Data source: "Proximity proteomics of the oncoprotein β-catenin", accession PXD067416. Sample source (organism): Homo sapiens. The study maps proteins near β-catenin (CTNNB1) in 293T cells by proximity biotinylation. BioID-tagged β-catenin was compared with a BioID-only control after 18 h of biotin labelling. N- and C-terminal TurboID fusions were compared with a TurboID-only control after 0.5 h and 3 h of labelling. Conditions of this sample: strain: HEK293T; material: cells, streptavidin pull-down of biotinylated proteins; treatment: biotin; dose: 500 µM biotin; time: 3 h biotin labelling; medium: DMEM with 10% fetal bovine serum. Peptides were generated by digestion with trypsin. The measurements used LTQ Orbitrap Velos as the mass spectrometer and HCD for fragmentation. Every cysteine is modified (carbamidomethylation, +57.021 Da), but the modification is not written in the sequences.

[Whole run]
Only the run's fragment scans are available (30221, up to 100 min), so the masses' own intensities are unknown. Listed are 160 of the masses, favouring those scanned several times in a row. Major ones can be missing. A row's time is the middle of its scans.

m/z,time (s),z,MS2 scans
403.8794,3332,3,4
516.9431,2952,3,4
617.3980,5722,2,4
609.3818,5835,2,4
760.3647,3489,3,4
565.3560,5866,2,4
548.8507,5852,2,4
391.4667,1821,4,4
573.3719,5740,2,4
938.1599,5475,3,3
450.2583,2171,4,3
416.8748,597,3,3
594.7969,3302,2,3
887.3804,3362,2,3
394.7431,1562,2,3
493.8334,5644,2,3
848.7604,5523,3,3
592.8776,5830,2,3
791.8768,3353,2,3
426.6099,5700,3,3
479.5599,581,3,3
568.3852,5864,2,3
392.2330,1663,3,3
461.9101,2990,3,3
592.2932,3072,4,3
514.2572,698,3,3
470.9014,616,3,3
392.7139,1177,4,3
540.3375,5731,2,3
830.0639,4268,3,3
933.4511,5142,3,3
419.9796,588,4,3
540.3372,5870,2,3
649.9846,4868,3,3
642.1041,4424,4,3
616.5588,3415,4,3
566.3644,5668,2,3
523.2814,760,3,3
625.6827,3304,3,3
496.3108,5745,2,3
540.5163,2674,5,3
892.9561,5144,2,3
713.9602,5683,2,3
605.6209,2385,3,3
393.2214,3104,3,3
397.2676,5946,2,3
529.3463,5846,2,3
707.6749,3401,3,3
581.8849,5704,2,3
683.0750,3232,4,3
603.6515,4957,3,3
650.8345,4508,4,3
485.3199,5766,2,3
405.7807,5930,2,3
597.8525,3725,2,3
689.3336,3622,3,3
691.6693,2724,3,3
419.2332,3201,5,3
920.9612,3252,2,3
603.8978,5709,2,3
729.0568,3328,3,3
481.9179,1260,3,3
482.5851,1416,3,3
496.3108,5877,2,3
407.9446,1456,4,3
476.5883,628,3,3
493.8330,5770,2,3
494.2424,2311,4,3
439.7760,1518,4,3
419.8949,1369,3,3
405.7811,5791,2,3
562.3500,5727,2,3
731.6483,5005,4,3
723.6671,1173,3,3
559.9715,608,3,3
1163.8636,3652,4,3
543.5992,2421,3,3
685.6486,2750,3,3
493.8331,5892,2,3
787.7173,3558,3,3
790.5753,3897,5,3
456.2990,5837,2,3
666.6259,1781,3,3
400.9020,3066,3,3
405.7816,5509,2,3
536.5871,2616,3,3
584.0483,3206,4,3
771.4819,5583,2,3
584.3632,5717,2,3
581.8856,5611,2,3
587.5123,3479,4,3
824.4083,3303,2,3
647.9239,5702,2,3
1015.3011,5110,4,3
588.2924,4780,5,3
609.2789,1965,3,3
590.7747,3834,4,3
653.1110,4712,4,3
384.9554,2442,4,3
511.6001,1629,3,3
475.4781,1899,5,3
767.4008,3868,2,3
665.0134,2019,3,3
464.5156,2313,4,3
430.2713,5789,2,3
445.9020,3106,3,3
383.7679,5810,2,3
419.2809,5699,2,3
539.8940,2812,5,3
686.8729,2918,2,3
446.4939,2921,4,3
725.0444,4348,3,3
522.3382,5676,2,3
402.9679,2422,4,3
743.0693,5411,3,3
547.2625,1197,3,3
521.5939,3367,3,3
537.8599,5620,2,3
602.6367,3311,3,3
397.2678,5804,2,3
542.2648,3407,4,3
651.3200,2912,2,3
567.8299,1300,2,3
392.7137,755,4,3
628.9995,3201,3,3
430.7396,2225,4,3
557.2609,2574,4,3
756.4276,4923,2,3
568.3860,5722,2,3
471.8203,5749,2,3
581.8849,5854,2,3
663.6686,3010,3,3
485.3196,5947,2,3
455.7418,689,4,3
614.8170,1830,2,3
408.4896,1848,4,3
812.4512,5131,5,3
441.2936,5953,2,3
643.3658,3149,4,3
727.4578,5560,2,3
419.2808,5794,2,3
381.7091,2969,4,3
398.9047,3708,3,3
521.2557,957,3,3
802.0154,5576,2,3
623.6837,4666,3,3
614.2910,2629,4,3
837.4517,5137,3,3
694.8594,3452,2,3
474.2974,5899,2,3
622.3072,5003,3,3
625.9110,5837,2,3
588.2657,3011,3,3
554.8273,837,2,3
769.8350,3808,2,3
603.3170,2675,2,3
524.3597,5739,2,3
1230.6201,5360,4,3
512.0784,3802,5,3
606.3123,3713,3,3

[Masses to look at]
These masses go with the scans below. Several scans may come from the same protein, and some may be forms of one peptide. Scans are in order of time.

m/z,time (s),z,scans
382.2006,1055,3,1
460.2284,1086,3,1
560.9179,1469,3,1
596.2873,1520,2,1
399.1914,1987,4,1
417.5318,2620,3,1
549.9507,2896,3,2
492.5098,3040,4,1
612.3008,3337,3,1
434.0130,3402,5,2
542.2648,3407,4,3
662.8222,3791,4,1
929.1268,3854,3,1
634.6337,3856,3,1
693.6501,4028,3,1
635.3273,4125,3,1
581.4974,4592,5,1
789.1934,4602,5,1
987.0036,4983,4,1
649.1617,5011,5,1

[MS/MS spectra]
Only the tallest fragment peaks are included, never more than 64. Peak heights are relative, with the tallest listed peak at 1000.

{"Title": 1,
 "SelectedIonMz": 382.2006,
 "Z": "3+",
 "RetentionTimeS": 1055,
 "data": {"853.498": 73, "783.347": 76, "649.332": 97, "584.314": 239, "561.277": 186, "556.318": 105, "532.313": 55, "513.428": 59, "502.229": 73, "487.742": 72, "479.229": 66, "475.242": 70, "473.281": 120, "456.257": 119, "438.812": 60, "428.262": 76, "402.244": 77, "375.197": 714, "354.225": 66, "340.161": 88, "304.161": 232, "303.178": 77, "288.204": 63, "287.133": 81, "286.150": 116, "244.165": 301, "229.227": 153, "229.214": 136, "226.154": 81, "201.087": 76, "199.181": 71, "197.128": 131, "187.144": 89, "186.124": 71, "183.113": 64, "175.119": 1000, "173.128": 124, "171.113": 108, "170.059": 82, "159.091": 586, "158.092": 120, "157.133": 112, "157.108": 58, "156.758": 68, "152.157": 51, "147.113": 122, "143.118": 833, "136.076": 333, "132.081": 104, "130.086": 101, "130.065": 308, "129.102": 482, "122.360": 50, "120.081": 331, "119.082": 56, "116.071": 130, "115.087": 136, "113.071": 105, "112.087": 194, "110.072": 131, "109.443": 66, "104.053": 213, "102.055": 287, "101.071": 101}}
Best match: AVREQWAER (prob. 99%)
From: Apoptotic chromatin condensation inducer in the nucleus (ACIN1, Q9UKV3)
Peak assignments:
y1 175.119
a2 143.118
y3 375.197
immonium W 159.091
immonium E 102.055
b5 584.314
y2 304.161
immonium R-17 112.087
y4 561.277
y1-17 158.092
b4 456.257
y2-18 286.150
b2 171.113
a5 556.318
immonium Q 101.071
y2-17 287.133
a4 428.262
int AE 201.087
y7(2+) 487.742
y7-17(2+) 479.229
y1-18 157.108

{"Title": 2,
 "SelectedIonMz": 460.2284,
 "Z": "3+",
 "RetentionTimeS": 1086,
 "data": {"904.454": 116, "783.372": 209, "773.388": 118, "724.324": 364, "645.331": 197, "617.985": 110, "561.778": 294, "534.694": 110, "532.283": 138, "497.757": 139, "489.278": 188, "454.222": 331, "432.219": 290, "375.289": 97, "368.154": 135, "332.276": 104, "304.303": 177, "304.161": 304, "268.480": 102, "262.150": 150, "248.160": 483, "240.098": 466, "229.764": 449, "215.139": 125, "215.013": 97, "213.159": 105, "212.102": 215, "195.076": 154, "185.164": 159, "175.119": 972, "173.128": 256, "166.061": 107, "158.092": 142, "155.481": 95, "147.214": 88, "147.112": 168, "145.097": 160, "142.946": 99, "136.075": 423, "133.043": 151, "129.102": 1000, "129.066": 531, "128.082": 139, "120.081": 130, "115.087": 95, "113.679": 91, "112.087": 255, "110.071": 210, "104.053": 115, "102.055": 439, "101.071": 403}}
Best match: QQELRYEQER (prob. 99%)
From: Scaffold attachment factor B1 (SAFB, Q15424)
Peak assignments:
y1 175.119
b2-17 240.098
immonium E 102.055
immonium Y 136.075
a1 101.071
y5 724.324
precursor-18(3+) 454.222
y2 304.161
y8(2+) 561.778
y3 432.219
immonium R-17 112.087
y1-17 158.092
b3-18 368.154

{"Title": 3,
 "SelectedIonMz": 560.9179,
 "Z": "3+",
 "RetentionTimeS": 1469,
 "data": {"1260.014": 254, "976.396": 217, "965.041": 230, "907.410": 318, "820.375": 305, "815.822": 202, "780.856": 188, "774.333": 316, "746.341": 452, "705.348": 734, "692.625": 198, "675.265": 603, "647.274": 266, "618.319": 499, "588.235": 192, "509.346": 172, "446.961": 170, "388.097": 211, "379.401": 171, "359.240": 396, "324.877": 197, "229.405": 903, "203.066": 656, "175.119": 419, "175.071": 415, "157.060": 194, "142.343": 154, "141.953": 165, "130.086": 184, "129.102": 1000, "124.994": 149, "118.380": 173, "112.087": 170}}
Best match: DSGRGDSVSDSGSDALR (prob. 99%)
From: Programmed cell death protein 4 (PDCD4, Q53EL6)
Peak assignments:
y7 705.348
b2 203.066
b7 675.265
y6 618.319
a8 746.341
y1 175.119
a2 175.071
y3 359.240
y9 907.410
b8 774.333
y8 820.375
a7 647.274
b10 976.396
b6 588.235
immonium R-17 112.087

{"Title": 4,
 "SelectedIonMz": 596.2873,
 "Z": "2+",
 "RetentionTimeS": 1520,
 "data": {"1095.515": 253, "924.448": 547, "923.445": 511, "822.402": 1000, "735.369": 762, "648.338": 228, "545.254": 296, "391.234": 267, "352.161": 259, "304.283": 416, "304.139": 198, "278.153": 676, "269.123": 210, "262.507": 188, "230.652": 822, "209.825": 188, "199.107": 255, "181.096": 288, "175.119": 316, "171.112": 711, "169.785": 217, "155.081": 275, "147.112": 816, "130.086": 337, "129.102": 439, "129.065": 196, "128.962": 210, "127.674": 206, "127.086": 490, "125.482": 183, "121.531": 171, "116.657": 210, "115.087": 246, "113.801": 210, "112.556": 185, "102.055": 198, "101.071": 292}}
Best match: GGGPTSSEQIMK (prob. 99%)
From: Apoptosis regulator BAX (BAX, Q07812)
Peak assignments:
y7 822.402
y1 147.112
y6 735.369
y2 278.153
y8 isotope 924.448
y8 923.445
y1-18 129.102
y1-17 130.086
immonium Q 101.071
y3 391.234
b5-18 352.161
y5 648.338
b4 269.123
immonium E 102.055

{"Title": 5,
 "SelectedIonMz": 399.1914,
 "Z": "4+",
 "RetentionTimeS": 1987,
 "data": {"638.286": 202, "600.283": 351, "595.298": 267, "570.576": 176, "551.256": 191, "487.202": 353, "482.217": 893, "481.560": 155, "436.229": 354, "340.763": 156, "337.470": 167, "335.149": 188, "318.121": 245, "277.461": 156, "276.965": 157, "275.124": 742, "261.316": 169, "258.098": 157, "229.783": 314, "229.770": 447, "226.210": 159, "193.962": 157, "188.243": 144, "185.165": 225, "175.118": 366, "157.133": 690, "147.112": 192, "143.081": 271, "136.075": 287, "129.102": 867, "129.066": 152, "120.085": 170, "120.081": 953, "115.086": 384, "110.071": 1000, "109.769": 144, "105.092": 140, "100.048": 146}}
Best match: AALDERYHSDFNR (prob. 85%)
From: Scaffold attachment factor B1 (SAFB, Q15424)
Peak assignments:
immonium H 110.071
immonium F 120.081
a2 115.086
y1 175.118
y3 436.229
immonium Y 136.075
b2 143.081
y5 638.286
y4 551.256

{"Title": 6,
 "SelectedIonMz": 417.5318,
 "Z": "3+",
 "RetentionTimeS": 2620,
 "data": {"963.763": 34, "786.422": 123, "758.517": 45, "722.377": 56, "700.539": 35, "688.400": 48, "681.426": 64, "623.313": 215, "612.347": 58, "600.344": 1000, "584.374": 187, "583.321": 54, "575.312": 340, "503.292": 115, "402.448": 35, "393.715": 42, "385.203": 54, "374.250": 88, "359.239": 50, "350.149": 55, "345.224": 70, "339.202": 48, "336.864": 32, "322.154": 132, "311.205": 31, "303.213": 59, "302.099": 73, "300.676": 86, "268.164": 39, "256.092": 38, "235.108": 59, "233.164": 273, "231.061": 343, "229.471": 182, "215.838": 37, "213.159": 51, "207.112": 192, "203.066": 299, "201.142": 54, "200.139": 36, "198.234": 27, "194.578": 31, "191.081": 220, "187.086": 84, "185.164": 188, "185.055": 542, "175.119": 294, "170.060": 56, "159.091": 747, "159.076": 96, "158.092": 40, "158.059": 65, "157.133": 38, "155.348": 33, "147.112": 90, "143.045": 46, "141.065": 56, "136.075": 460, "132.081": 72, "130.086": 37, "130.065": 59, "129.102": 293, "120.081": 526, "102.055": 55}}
Best match: DDAYWPEAKR (prob. 99%)
From: Scaffold attachment factor B1 (SAFB, Q15424)
Peak assignments:
y5 600.344
immonium W 159.091
immonium Y 136.075
b2 231.061
a2 203.066
y1 175.119
int AY-28 207.112
int YW-28 322.154
y6 786.422
y4 503.292
y3 374.250
y5(2+) 300.676
b3 302.099
y2 303.213
int AY 235.108
int YW 350.149
immonium E 102.055
y5-17 583.321
y6-17(2+) 385.203
y6(2+) 393.715
y1-17 158.092
int AK 200.139

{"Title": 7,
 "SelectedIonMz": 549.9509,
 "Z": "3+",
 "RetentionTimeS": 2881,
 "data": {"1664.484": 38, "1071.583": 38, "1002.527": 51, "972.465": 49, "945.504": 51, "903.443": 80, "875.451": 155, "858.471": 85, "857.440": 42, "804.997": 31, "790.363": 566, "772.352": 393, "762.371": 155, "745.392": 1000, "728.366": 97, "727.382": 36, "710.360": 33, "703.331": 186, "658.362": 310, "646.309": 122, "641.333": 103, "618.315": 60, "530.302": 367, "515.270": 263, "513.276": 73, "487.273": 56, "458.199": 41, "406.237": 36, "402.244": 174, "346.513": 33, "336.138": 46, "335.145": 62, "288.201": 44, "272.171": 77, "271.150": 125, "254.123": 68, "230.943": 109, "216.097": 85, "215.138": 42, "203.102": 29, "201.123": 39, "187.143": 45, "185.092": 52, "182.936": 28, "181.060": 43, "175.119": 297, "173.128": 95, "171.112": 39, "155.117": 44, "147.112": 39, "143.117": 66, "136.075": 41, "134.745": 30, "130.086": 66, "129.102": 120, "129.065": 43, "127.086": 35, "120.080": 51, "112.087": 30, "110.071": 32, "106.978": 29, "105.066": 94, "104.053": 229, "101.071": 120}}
Best match: NRPFMGSISQQNIR (prob. 99%)
From: PIH1 domain-containing protein 1 (PIH1D1, Q9NWS0)
Peak assignments:
y6 745.392
b7 790.363
b7-18 772.352
y4 530.302
y5 658.362
y1 175.119
b4 515.270
immonium M 104.053
b6 703.331
y3 402.244
a8 875.451
a7 762.371
b2 271.150
b5 646.309
immonium Q 101.071
y5-17 641.333
y6-17 728.366
int SI-28 173.128
int SQ 216.097
y7 858.471
b8 903.443
y4-17 513.276
b2-17 254.123
a5 618.315
a4 487.273
y9 1002.527
y8 945.504
immonium F 120.080
b9-18 972.465
int FMG 336.138
y2 288.201
int SQQN 458.199
int SI 201.123
y6-18 727.382
immonium R-17 112.087

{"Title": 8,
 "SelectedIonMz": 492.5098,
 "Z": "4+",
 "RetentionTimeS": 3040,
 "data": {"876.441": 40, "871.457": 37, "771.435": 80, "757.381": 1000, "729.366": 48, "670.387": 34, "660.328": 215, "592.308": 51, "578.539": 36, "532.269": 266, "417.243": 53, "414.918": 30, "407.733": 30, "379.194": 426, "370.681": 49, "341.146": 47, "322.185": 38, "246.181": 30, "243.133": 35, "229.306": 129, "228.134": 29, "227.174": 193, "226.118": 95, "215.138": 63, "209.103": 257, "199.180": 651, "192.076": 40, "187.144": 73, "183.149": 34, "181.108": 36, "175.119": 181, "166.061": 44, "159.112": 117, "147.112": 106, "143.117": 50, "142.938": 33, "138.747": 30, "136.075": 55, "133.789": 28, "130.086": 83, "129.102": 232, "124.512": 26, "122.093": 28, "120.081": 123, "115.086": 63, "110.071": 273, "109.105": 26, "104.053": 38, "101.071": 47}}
Best match: AHLEQVDKAVFHMQSVK (prob. 99%)
From: RING finger protein unkempt homolog (UNK, Q9C0B0)
Peak assignments:
immonium H 110.071
b2 209.103
y1-18 129.102
immonium F 120.081
y1 147.112
b4(2+) 226.118
y1-17 130.086
y5 592.308
y6 729.366
immonium Q 101.071
y7 876.441
b3 322.185
immonium M 104.053
y15-17(2+) 871.457
a2 181.108
y2 246.181

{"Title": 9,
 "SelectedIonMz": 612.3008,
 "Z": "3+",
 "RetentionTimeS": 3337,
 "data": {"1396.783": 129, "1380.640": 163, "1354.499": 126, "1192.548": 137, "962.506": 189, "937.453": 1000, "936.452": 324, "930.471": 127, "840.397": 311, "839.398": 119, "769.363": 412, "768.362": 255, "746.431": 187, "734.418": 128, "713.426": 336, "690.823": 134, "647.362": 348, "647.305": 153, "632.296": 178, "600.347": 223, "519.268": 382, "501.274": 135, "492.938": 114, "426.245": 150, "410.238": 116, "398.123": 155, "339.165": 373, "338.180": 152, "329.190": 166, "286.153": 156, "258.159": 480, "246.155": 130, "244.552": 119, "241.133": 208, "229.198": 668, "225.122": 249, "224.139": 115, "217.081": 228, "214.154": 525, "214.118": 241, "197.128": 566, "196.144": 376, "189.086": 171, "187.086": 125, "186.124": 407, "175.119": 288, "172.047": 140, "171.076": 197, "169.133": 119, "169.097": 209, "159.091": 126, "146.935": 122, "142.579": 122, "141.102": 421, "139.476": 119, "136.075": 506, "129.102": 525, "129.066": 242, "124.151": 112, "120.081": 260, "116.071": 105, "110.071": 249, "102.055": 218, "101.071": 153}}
Best match: QINVSTDDSEVKACLR (prob. 99%)
From: U4/U6 small nuclear ribonucleoprotein Prp4 (PRPF4, O43172)
Peak assignments:
a2 214.154
y4 519.268
b3-17 339.165
y5 647.362
y1 175.119
b2-17 225.122
immonium E 102.055
y8 962.506
y6 746.431
y12 1380.640
a1 101.071
y11(2+) 647.305
b3-18 338.180
y10 1192.548
y12(2+) 690.823
b2-18 224.139

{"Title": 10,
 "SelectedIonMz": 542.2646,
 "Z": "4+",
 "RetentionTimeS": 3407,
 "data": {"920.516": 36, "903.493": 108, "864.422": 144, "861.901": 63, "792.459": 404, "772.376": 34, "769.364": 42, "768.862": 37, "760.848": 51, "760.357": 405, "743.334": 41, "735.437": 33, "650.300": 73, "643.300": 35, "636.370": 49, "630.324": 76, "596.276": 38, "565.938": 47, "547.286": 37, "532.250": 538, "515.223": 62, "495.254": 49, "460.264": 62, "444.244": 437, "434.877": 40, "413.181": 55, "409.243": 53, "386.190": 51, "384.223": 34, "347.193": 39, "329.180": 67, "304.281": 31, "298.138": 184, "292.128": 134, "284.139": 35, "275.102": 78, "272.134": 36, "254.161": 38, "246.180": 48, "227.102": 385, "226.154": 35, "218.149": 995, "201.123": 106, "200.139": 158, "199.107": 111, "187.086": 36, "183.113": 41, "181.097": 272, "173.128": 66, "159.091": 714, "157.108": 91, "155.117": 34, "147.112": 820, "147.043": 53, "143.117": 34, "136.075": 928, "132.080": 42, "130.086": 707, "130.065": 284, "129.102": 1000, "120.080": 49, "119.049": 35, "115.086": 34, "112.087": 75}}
Best match: RPYDLDRRDDAYWPEAK (prob. 99%)
From: Scaffold attachment factor B1 (SAFB, Q15424)
Peak assignments:
y1-18 129.102
y2 218.149
immonium Y 136.075
y1 147.112
immonium W 159.091
y1-17 130.086
b4 532.250
y4 444.244
b6 760.357
int PE 227.102
int PEA 298.138
y2-18 200.139
y7 864.422
int PE-28 199.107
y2-17 201.123
y5 630.324
immonium R-17 112.087
b15(3+) 650.300
y3-18 329.180
b13(2+) 861.901
b4-17 515.223
int WPE 413.181
b12(2+) isotope 769.364
b6-17 743.334
b10(3+) 434.877
y3 347.193
b2 254.161
b12(2+) 768.862
int DR 272.134
b10-17(2+) 643.300
int WP 284.139

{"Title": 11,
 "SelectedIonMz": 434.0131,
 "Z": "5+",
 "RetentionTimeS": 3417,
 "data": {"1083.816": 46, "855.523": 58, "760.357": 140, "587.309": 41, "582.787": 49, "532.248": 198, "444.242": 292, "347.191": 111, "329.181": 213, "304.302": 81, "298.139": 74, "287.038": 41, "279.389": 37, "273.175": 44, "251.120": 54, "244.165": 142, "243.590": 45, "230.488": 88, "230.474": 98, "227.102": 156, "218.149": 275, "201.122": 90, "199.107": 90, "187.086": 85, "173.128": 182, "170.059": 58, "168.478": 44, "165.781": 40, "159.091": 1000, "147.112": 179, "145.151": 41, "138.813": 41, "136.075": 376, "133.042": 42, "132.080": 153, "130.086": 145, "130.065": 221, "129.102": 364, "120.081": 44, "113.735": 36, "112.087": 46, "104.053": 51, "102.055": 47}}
Same neutral mass as scan 10, at another charge and at about the same time. Recurring here: that scan's b4, b6, y1, y2, y3 and y4.
Best match: RPYDLDRRDDAYWPEAK (prob. 90%)
From: Scaffold attachment factor B1 (SAFB, Q15424)
Peak assignments:
immonium W 159.091
immonium Y 136.075
y1-18 129.102
y4 444.242
y2 218.149
y3-18 329.181
b4 532.248
y1 147.112
int PE 227.102
y1-17 130.086
b6 760.357
y3 347.191
y2-17 201.122
int PE-28 199.107
int PEA 298.139
immonium E 102.055
immonium R-17 112.087

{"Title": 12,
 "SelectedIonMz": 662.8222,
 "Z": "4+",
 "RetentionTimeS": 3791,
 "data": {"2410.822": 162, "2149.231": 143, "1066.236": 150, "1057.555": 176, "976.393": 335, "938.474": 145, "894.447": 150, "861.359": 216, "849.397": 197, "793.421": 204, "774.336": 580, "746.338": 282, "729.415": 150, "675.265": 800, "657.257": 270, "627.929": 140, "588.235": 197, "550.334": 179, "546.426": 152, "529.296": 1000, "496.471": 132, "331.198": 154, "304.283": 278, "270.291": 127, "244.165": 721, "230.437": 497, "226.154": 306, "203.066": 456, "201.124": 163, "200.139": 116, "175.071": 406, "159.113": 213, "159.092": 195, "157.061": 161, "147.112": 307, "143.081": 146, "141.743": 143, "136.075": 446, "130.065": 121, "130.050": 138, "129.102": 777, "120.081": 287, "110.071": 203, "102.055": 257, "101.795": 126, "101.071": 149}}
Relative to scan 3, the neutral mass is about 967.53 Da heavier. The peaks in common include scan 3's b2, b6, b7, b8 and b10.
Best match: DSGRGDSVSDSGSDALRSGLTVPTSPK (prob. 90%)
From: Programmed cell death protein 4 (PDCD4, Q53EL6)
Peak assignments:
y5 529.296
b7 675.265
y1-18 129.102
y2 244.165
b8 774.336
b2 203.066
a2 175.071
b10 976.393
y1 147.112
y2-18 226.154
a8 746.338
b7-18 657.257
b9 861.359
y16(2+) 793.421
b6 588.235
int TV 201.124
y3 331.198
y18(2+) 894.447
y7 729.415

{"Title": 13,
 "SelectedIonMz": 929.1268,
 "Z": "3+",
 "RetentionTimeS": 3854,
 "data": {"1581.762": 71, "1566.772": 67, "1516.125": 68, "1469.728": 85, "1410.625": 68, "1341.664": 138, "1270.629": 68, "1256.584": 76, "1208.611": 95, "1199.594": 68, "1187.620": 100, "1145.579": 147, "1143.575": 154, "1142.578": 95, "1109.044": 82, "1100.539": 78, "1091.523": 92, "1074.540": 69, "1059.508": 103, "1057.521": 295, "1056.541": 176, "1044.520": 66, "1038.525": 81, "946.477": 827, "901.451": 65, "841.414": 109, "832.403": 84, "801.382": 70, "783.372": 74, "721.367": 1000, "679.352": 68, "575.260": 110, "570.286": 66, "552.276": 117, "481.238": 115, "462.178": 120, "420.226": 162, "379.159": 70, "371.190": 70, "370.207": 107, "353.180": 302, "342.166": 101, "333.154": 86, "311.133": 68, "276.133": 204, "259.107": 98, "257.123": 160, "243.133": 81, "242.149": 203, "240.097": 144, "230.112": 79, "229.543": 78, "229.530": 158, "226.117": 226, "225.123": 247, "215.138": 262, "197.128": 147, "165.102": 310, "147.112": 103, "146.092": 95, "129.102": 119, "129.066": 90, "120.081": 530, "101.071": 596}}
Best match: ELQQAQTTRPESTQIQPQPGFCIK (prob. 90%)
From: PIH1 domain-containing protein 1 (PIH1D1, Q9NWS0)
Peak assignments:
y6 721.367
y8 946.477
immonium Q 101.071
immonium F 120.081
b3-18 353.180
y9-17 1057.521
a2 215.138
b2-18 225.123
int QP 226.117
int LQ 242.149
b9 1056.541
y3 420.226
int QQ 257.123
int PGFC 462.178
y1-18 129.102
b5-18 552.276
b4-18 481.238
int PGFCI 575.260
int LQQ 370.207
y1 147.112
y10 1187.620
y7-17 832.403
b2 243.133
b9-18 1038.525
int QT 230.112
b3 371.190
y9 1074.540
y21-17(2+) 1199.594
b5 570.286
y18(2+) 1044.520

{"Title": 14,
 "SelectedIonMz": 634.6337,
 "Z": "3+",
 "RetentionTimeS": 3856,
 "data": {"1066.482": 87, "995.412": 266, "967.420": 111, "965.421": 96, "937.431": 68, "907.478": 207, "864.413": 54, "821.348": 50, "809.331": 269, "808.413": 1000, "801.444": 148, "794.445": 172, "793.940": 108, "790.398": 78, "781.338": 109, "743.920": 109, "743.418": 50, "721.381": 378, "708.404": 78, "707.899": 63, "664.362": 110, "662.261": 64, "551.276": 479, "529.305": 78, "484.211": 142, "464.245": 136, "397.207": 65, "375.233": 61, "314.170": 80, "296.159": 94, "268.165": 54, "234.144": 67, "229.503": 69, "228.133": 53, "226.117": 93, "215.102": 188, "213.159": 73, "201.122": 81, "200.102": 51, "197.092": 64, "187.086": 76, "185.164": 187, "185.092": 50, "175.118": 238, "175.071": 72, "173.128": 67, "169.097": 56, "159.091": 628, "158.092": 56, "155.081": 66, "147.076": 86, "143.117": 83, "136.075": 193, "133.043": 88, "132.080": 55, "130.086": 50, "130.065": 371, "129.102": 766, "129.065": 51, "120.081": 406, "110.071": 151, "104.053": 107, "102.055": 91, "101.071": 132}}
Best match: SSCGRNFWVSGLSSTTR (prob. 99%)
From: Scaffold attachment factor B1 (SAFB, Q15424)
Peak assignments:
y8 808.413
immonium W 159.091
y5 551.276
immonium F 120.081
y7 721.381
b7 809.331
b8 995.412
y1 175.118
y9 907.478
y4 464.245
a8 967.420
y6 664.362
a7 781.338
immonium C(cam) 133.043
a2 147.076
int LS 201.122
y8-18 790.398
b2 175.071
int LS-28 173.128
b6 662.261
y1-17 158.092
y15(2+) 864.413

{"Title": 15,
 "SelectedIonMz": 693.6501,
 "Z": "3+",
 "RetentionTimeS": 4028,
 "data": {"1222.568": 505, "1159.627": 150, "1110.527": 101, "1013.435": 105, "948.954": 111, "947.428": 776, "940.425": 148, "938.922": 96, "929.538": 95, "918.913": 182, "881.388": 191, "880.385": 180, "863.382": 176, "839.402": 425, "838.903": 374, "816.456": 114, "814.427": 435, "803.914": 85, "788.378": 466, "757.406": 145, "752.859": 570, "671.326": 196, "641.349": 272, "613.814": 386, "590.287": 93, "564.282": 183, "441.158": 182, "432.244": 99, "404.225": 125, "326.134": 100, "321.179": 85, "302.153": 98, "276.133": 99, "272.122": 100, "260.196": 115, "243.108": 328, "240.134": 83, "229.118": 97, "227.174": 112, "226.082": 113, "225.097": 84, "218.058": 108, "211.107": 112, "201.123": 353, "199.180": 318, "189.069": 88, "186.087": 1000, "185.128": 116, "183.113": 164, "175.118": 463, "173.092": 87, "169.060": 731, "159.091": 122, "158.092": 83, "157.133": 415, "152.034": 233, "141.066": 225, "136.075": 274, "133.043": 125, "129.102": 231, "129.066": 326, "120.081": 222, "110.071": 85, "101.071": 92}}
Best match: GQGCTAYDVAVNSDFYRR (prob. 99%)
From: PIH1 domain-containing protein 1 (PIH1D1, Q9NWS0)
Peak assignments:
b2 186.087
y16(2+) 947.428
b2-17 169.060
y12(2+) 752.859
y13(2+) 788.378
y1 175.118
y14(2+) isotope 839.402
y10(2+) 613.814
y14(2+) 838.903
b3 243.108
immonium Y 136.075
y4 641.349
immonium F 120.081
y11(2+) 671.326
y9(2+) 564.282
y15(2+) 918.913
y7-17 940.425
immonium C(cam) 133.043
b3-17 226.082
int GC 218.058
y9-17 1110.527
y16-17(2+) 938.922
immonium Q 101.071
int TA 173.092
y4(2+) 321.179
b3-18 225.097
a2 158.092
Likely interfering peptide: AIGDVFQKPYVSGEADAASR [z=3] - b2 185.128, y4 404.225, y6 590.287, y9 863.382, y12 1222.568

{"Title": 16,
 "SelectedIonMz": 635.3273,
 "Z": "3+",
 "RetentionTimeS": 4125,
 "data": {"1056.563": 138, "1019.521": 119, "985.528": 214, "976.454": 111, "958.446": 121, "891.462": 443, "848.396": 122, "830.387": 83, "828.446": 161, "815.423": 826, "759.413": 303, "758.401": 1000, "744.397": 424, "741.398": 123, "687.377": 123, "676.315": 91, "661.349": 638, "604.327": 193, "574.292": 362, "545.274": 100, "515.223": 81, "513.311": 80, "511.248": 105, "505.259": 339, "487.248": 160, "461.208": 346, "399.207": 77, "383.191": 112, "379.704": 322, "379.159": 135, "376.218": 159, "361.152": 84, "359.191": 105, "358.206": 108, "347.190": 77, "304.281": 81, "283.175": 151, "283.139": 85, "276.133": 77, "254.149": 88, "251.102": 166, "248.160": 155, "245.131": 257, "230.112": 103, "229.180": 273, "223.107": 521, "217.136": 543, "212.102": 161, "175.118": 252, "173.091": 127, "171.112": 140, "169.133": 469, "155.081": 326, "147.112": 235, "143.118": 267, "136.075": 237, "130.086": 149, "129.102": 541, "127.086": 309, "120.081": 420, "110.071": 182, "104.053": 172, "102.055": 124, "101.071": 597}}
Best match: LMATQMTAAGLGPGVEQTK (prob. 99%)
From: Symplekin (SYMPK, Q92797)
Peak assignments:
y7 758.401
y8 815.423
y6 661.349
immonium Q 101.071
a2 217.136
y1-18 129.102
y4 505.259
int GP 155.081
y7(2+) 379.704
int GP-28 127.086
int GL-28 143.118
b2 245.131
y1 147.112
y10 985.528
y5 604.327
immonium M 104.053
int GPG 212.102
y4-18 487.248
y3 376.218
y2 248.160
y1-17 130.086
int GL 171.112
y11 1056.563
int AT 173.091
immonium E 102.055
b8 848.396
b10-18 958.446
int PGVE 383.191
b10 976.454
y3-18 358.206
int PGVEQ 511.248
y3-17 359.191
int TQ 230.112
b5 545.274
b6 676.315
int PGV 254.149
int TQM 361.152
b8-18 830.387
b4-18 399.207

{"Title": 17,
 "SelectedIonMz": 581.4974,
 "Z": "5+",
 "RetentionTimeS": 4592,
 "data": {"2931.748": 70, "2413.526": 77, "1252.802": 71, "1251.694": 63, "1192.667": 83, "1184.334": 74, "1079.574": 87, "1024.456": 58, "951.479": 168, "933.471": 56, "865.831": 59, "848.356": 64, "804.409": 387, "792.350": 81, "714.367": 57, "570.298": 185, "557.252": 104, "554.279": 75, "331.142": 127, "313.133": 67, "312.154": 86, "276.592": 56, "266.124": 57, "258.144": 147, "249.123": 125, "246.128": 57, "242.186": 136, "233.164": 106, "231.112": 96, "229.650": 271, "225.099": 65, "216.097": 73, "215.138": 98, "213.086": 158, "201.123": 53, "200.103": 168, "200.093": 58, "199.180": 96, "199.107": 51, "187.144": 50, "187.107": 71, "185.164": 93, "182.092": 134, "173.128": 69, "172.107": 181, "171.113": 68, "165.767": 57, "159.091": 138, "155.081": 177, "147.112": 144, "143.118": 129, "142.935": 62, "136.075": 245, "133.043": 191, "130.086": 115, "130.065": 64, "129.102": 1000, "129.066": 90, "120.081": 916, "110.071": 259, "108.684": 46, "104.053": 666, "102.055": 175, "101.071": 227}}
Best match: QAMPFKCMQLTDFILKFPHSAHQK (prob. 90%)
From: Large ribosomal subunit protein eL14 (RPL14, P50914)
Peak assignments:
y1-18 129.102
immonium F 120.081
immonium M 104.053
y7 804.409
immonium H 110.071
a1 101.071
immonium C(cam) 133.043
y5 570.298
a2 172.107
y8 951.479
b2 200.103
y2-17 258.144
y1 147.112
int LK 242.186
b2-18 182.092
b3 331.142
y1-17 130.086
b5-18 557.252
int LT 215.138
y9 1079.574
y10 1192.667
int PFKCMQ 792.350
b3-18 313.133
int HS 225.099
int HQ 266.124
y8-18 933.471
int LT-28 187.144

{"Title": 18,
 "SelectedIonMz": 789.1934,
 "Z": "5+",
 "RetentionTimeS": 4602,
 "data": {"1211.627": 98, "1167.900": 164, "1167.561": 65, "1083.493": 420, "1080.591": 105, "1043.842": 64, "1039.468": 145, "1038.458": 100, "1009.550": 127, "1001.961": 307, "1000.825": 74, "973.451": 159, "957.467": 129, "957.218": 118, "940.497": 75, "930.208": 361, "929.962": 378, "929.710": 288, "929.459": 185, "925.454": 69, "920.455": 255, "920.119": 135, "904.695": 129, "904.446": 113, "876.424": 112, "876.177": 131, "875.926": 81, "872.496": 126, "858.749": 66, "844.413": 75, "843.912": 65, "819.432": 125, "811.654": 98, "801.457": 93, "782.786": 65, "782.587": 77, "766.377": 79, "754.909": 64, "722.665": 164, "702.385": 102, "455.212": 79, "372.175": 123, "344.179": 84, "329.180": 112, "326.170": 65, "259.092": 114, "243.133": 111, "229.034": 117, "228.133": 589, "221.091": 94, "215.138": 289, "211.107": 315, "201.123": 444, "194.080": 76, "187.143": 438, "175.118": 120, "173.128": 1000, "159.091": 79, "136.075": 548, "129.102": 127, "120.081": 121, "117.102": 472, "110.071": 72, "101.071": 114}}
Best match: VQTLEELEELGKEECFQNKELPRPVLEGQQSER (prob. 90%)
From: U3 small nucleolar RNA-associated protein 14 homolog A (UTP14A, Q9BVJ6)
Peak assignments:
b2 228.133
b2-17 211.107
y23(3+) isotope 920.455
y29(3+) isotope 1167.900
y23(3+) 920.119
y14(2+) 819.432
immonium F 120.081
y1 175.118
immonium Q 101.071
b3 329.180
y16(2+) 940.497
y25(3+) 1000.825
b8-17 925.454
y29(3+) 1167.561
y13(2+) 754.909
y26(3+) 1043.842

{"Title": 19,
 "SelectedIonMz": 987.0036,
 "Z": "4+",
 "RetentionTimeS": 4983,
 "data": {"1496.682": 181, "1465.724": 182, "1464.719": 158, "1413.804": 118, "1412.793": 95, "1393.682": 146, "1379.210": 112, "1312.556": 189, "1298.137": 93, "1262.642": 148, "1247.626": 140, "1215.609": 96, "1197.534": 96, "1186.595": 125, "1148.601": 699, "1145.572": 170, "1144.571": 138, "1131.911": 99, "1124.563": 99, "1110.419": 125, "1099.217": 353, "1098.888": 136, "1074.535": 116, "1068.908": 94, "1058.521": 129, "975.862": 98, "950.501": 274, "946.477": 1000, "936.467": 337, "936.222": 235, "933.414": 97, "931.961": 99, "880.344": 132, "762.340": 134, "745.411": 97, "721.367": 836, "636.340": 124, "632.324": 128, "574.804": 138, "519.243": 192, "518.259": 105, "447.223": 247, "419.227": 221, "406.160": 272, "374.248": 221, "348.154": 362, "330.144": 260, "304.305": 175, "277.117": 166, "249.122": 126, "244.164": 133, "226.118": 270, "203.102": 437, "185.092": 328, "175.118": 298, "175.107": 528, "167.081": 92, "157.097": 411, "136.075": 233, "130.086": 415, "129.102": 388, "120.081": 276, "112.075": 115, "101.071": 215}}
Best match: FEELLLQASKELQQAQTTRPESTQ(+0.98)IQPQPGFCIK (prob. 35%); else FEELLLQASKELQQAQ(+0.98)TTRPESTQIQPQPGFCIK (prob. 20%); else FEELLLQASKELQQAQTTRPESTQIQPQPGFCIK isolated at M+1 (prob. 15%); else FEELLLQASKELQQAQTTRPESTQIQ(+0.98)PQPGFCIK (prob. 5%)
From: PIH1 domain-containing protein 1 (PIH1D1, Q9NWS0), if the peptide is right
Peak assignments (best match):
y8 946.477
y6 721.367
y1-17 130.086
y1-18 129.102
immonium F 120.081
b3 406.160
immonium Q 101.071
b4 519.243
b2 277.117
y24(2+) 1393.682
y20(2+) 1144.571
b5 632.324
a2 249.122
y9 1074.535
b6 745.411

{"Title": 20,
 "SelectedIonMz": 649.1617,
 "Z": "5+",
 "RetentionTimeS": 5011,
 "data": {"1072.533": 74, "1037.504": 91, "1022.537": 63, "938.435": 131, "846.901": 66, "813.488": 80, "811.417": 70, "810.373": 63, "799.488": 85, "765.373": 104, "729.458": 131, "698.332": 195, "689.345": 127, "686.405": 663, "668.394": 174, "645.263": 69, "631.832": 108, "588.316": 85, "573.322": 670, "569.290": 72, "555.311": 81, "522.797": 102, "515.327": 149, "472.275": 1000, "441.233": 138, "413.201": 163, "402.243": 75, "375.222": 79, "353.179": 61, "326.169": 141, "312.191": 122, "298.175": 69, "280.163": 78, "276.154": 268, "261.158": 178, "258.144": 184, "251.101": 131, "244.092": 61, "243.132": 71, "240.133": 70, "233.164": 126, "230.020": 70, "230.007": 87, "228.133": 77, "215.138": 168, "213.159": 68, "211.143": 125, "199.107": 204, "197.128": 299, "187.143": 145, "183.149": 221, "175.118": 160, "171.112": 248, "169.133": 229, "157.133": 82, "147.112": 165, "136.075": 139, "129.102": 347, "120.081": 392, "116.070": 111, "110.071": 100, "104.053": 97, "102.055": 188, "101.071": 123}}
Best match: TPLEQEIFNLLHKNKQPVTDPLLTPVEK (prob. 99%)
From: U3 small nucleolar RNA-associated protein 14 homolog A (UTP14A, Q9BVJ6)
Peak assignments:
y4 472.275
y5 573.322
y6 686.405
immonium F 120.081
y1-18 129.102
int PV 197.128
y2 276.154
a2 171.112
int PV-28 169.133
int PL-28 183.149
b2 199.107
b6 698.332
immonium E 102.055
y2-18 258.144
int IF 261.158
y6-18 668.394
int LT 215.138
y1 147.112
int PVTD 413.201
int LT-28 187.143
int DPL 326.169
b4 441.233
int IF-28 233.164
int PL 211.143
immonium Q 101.071
b3 312.191
immonium H 110.071
y7 799.488
y5-18 555.311
y3 375.222
int PVT-18 280.163
int NL 228.133
b9 1072.533
b5 569.290
int LE 243.132
b7 811.417
int PVT 298.175

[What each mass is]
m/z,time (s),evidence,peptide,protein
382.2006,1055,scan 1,AVREQWAER,ACIN1
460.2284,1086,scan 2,QQELRYEQER,SAFB
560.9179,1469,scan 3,DSGRGDSVSDSGSDALR,PDCD4
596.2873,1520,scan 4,GGGPTSSEQIMK,BAX
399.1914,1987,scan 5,AALDERYHSDFNR,SAFB
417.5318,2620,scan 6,DDAYWPEAKR,SAFB
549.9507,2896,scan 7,NRPFMGSISQQNIR,PIH1D1
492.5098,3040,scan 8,AHLEQVDKAVFHMQSVK,UNK
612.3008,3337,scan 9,QINVSTDDSEVKACLR,PRPF4
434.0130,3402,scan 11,RPYDLDRRDDAYWPEAK,SAFB
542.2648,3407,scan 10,RPYDLDRRDDAYWPEAK,SAFB
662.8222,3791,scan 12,DSGRGDSVSDSGSDALRSGLTVPTSPK,PDCD4
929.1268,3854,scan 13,ELQQAQTTRPESTQIQPQPGFCIK,PIH1D1
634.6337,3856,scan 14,SSCGRNFWVSGLSSTTR,SAFB
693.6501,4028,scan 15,GQGCTAYDVAVNSDFYRR,PIH1D1
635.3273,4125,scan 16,LMATQMTAAGLGPGVEQTK,SYMPK
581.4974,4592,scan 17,QAMPFKCMQLTDFILKFPHSAHQK,RPL14
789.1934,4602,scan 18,VQTLEELEELGKEECFQNKELPRPVLEGQQSER,UTP14A
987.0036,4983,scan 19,FEELLLQASKELQQAQTTRPESTQ(+0.98)IQPQPGFCIK (only a guess),"PIH1D1, if the peptide is right"
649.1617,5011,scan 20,TPLEQEIFNLLHKNKQPVTDPLLTPVEK,UTP14A

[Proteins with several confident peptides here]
- Scans 2, 5, 6, 10, 11 and 14: 5 peptides of Scaffold attachment factor B1 (SAFB, Q15424). These scans cover residues 402-418, 697-706 and 712-742 of its 915 residues.
- Scans 3 and 12: 2 peptides of Programmed cell death protein 4 (PDCD4, Q53EL6). These scans cover residues 70-96 of its 469 residues.
- Scans 7, 13 and 15: 3 peptides of PIH1 domain-containing protein 1 (PIH1D1, Q9NWS0). These scans cover residues 34-57, 114-131 and 167-180 of its 290 residues. Scan 19 may belong here too.
- Scans 18 and 20: 2 peptides of U3 small nucleolar RNA-associated protein 14 homolog A (UTP14A, Q9BVJ6). These scans cover residues 182-209 and 508-540 of its 771 residues.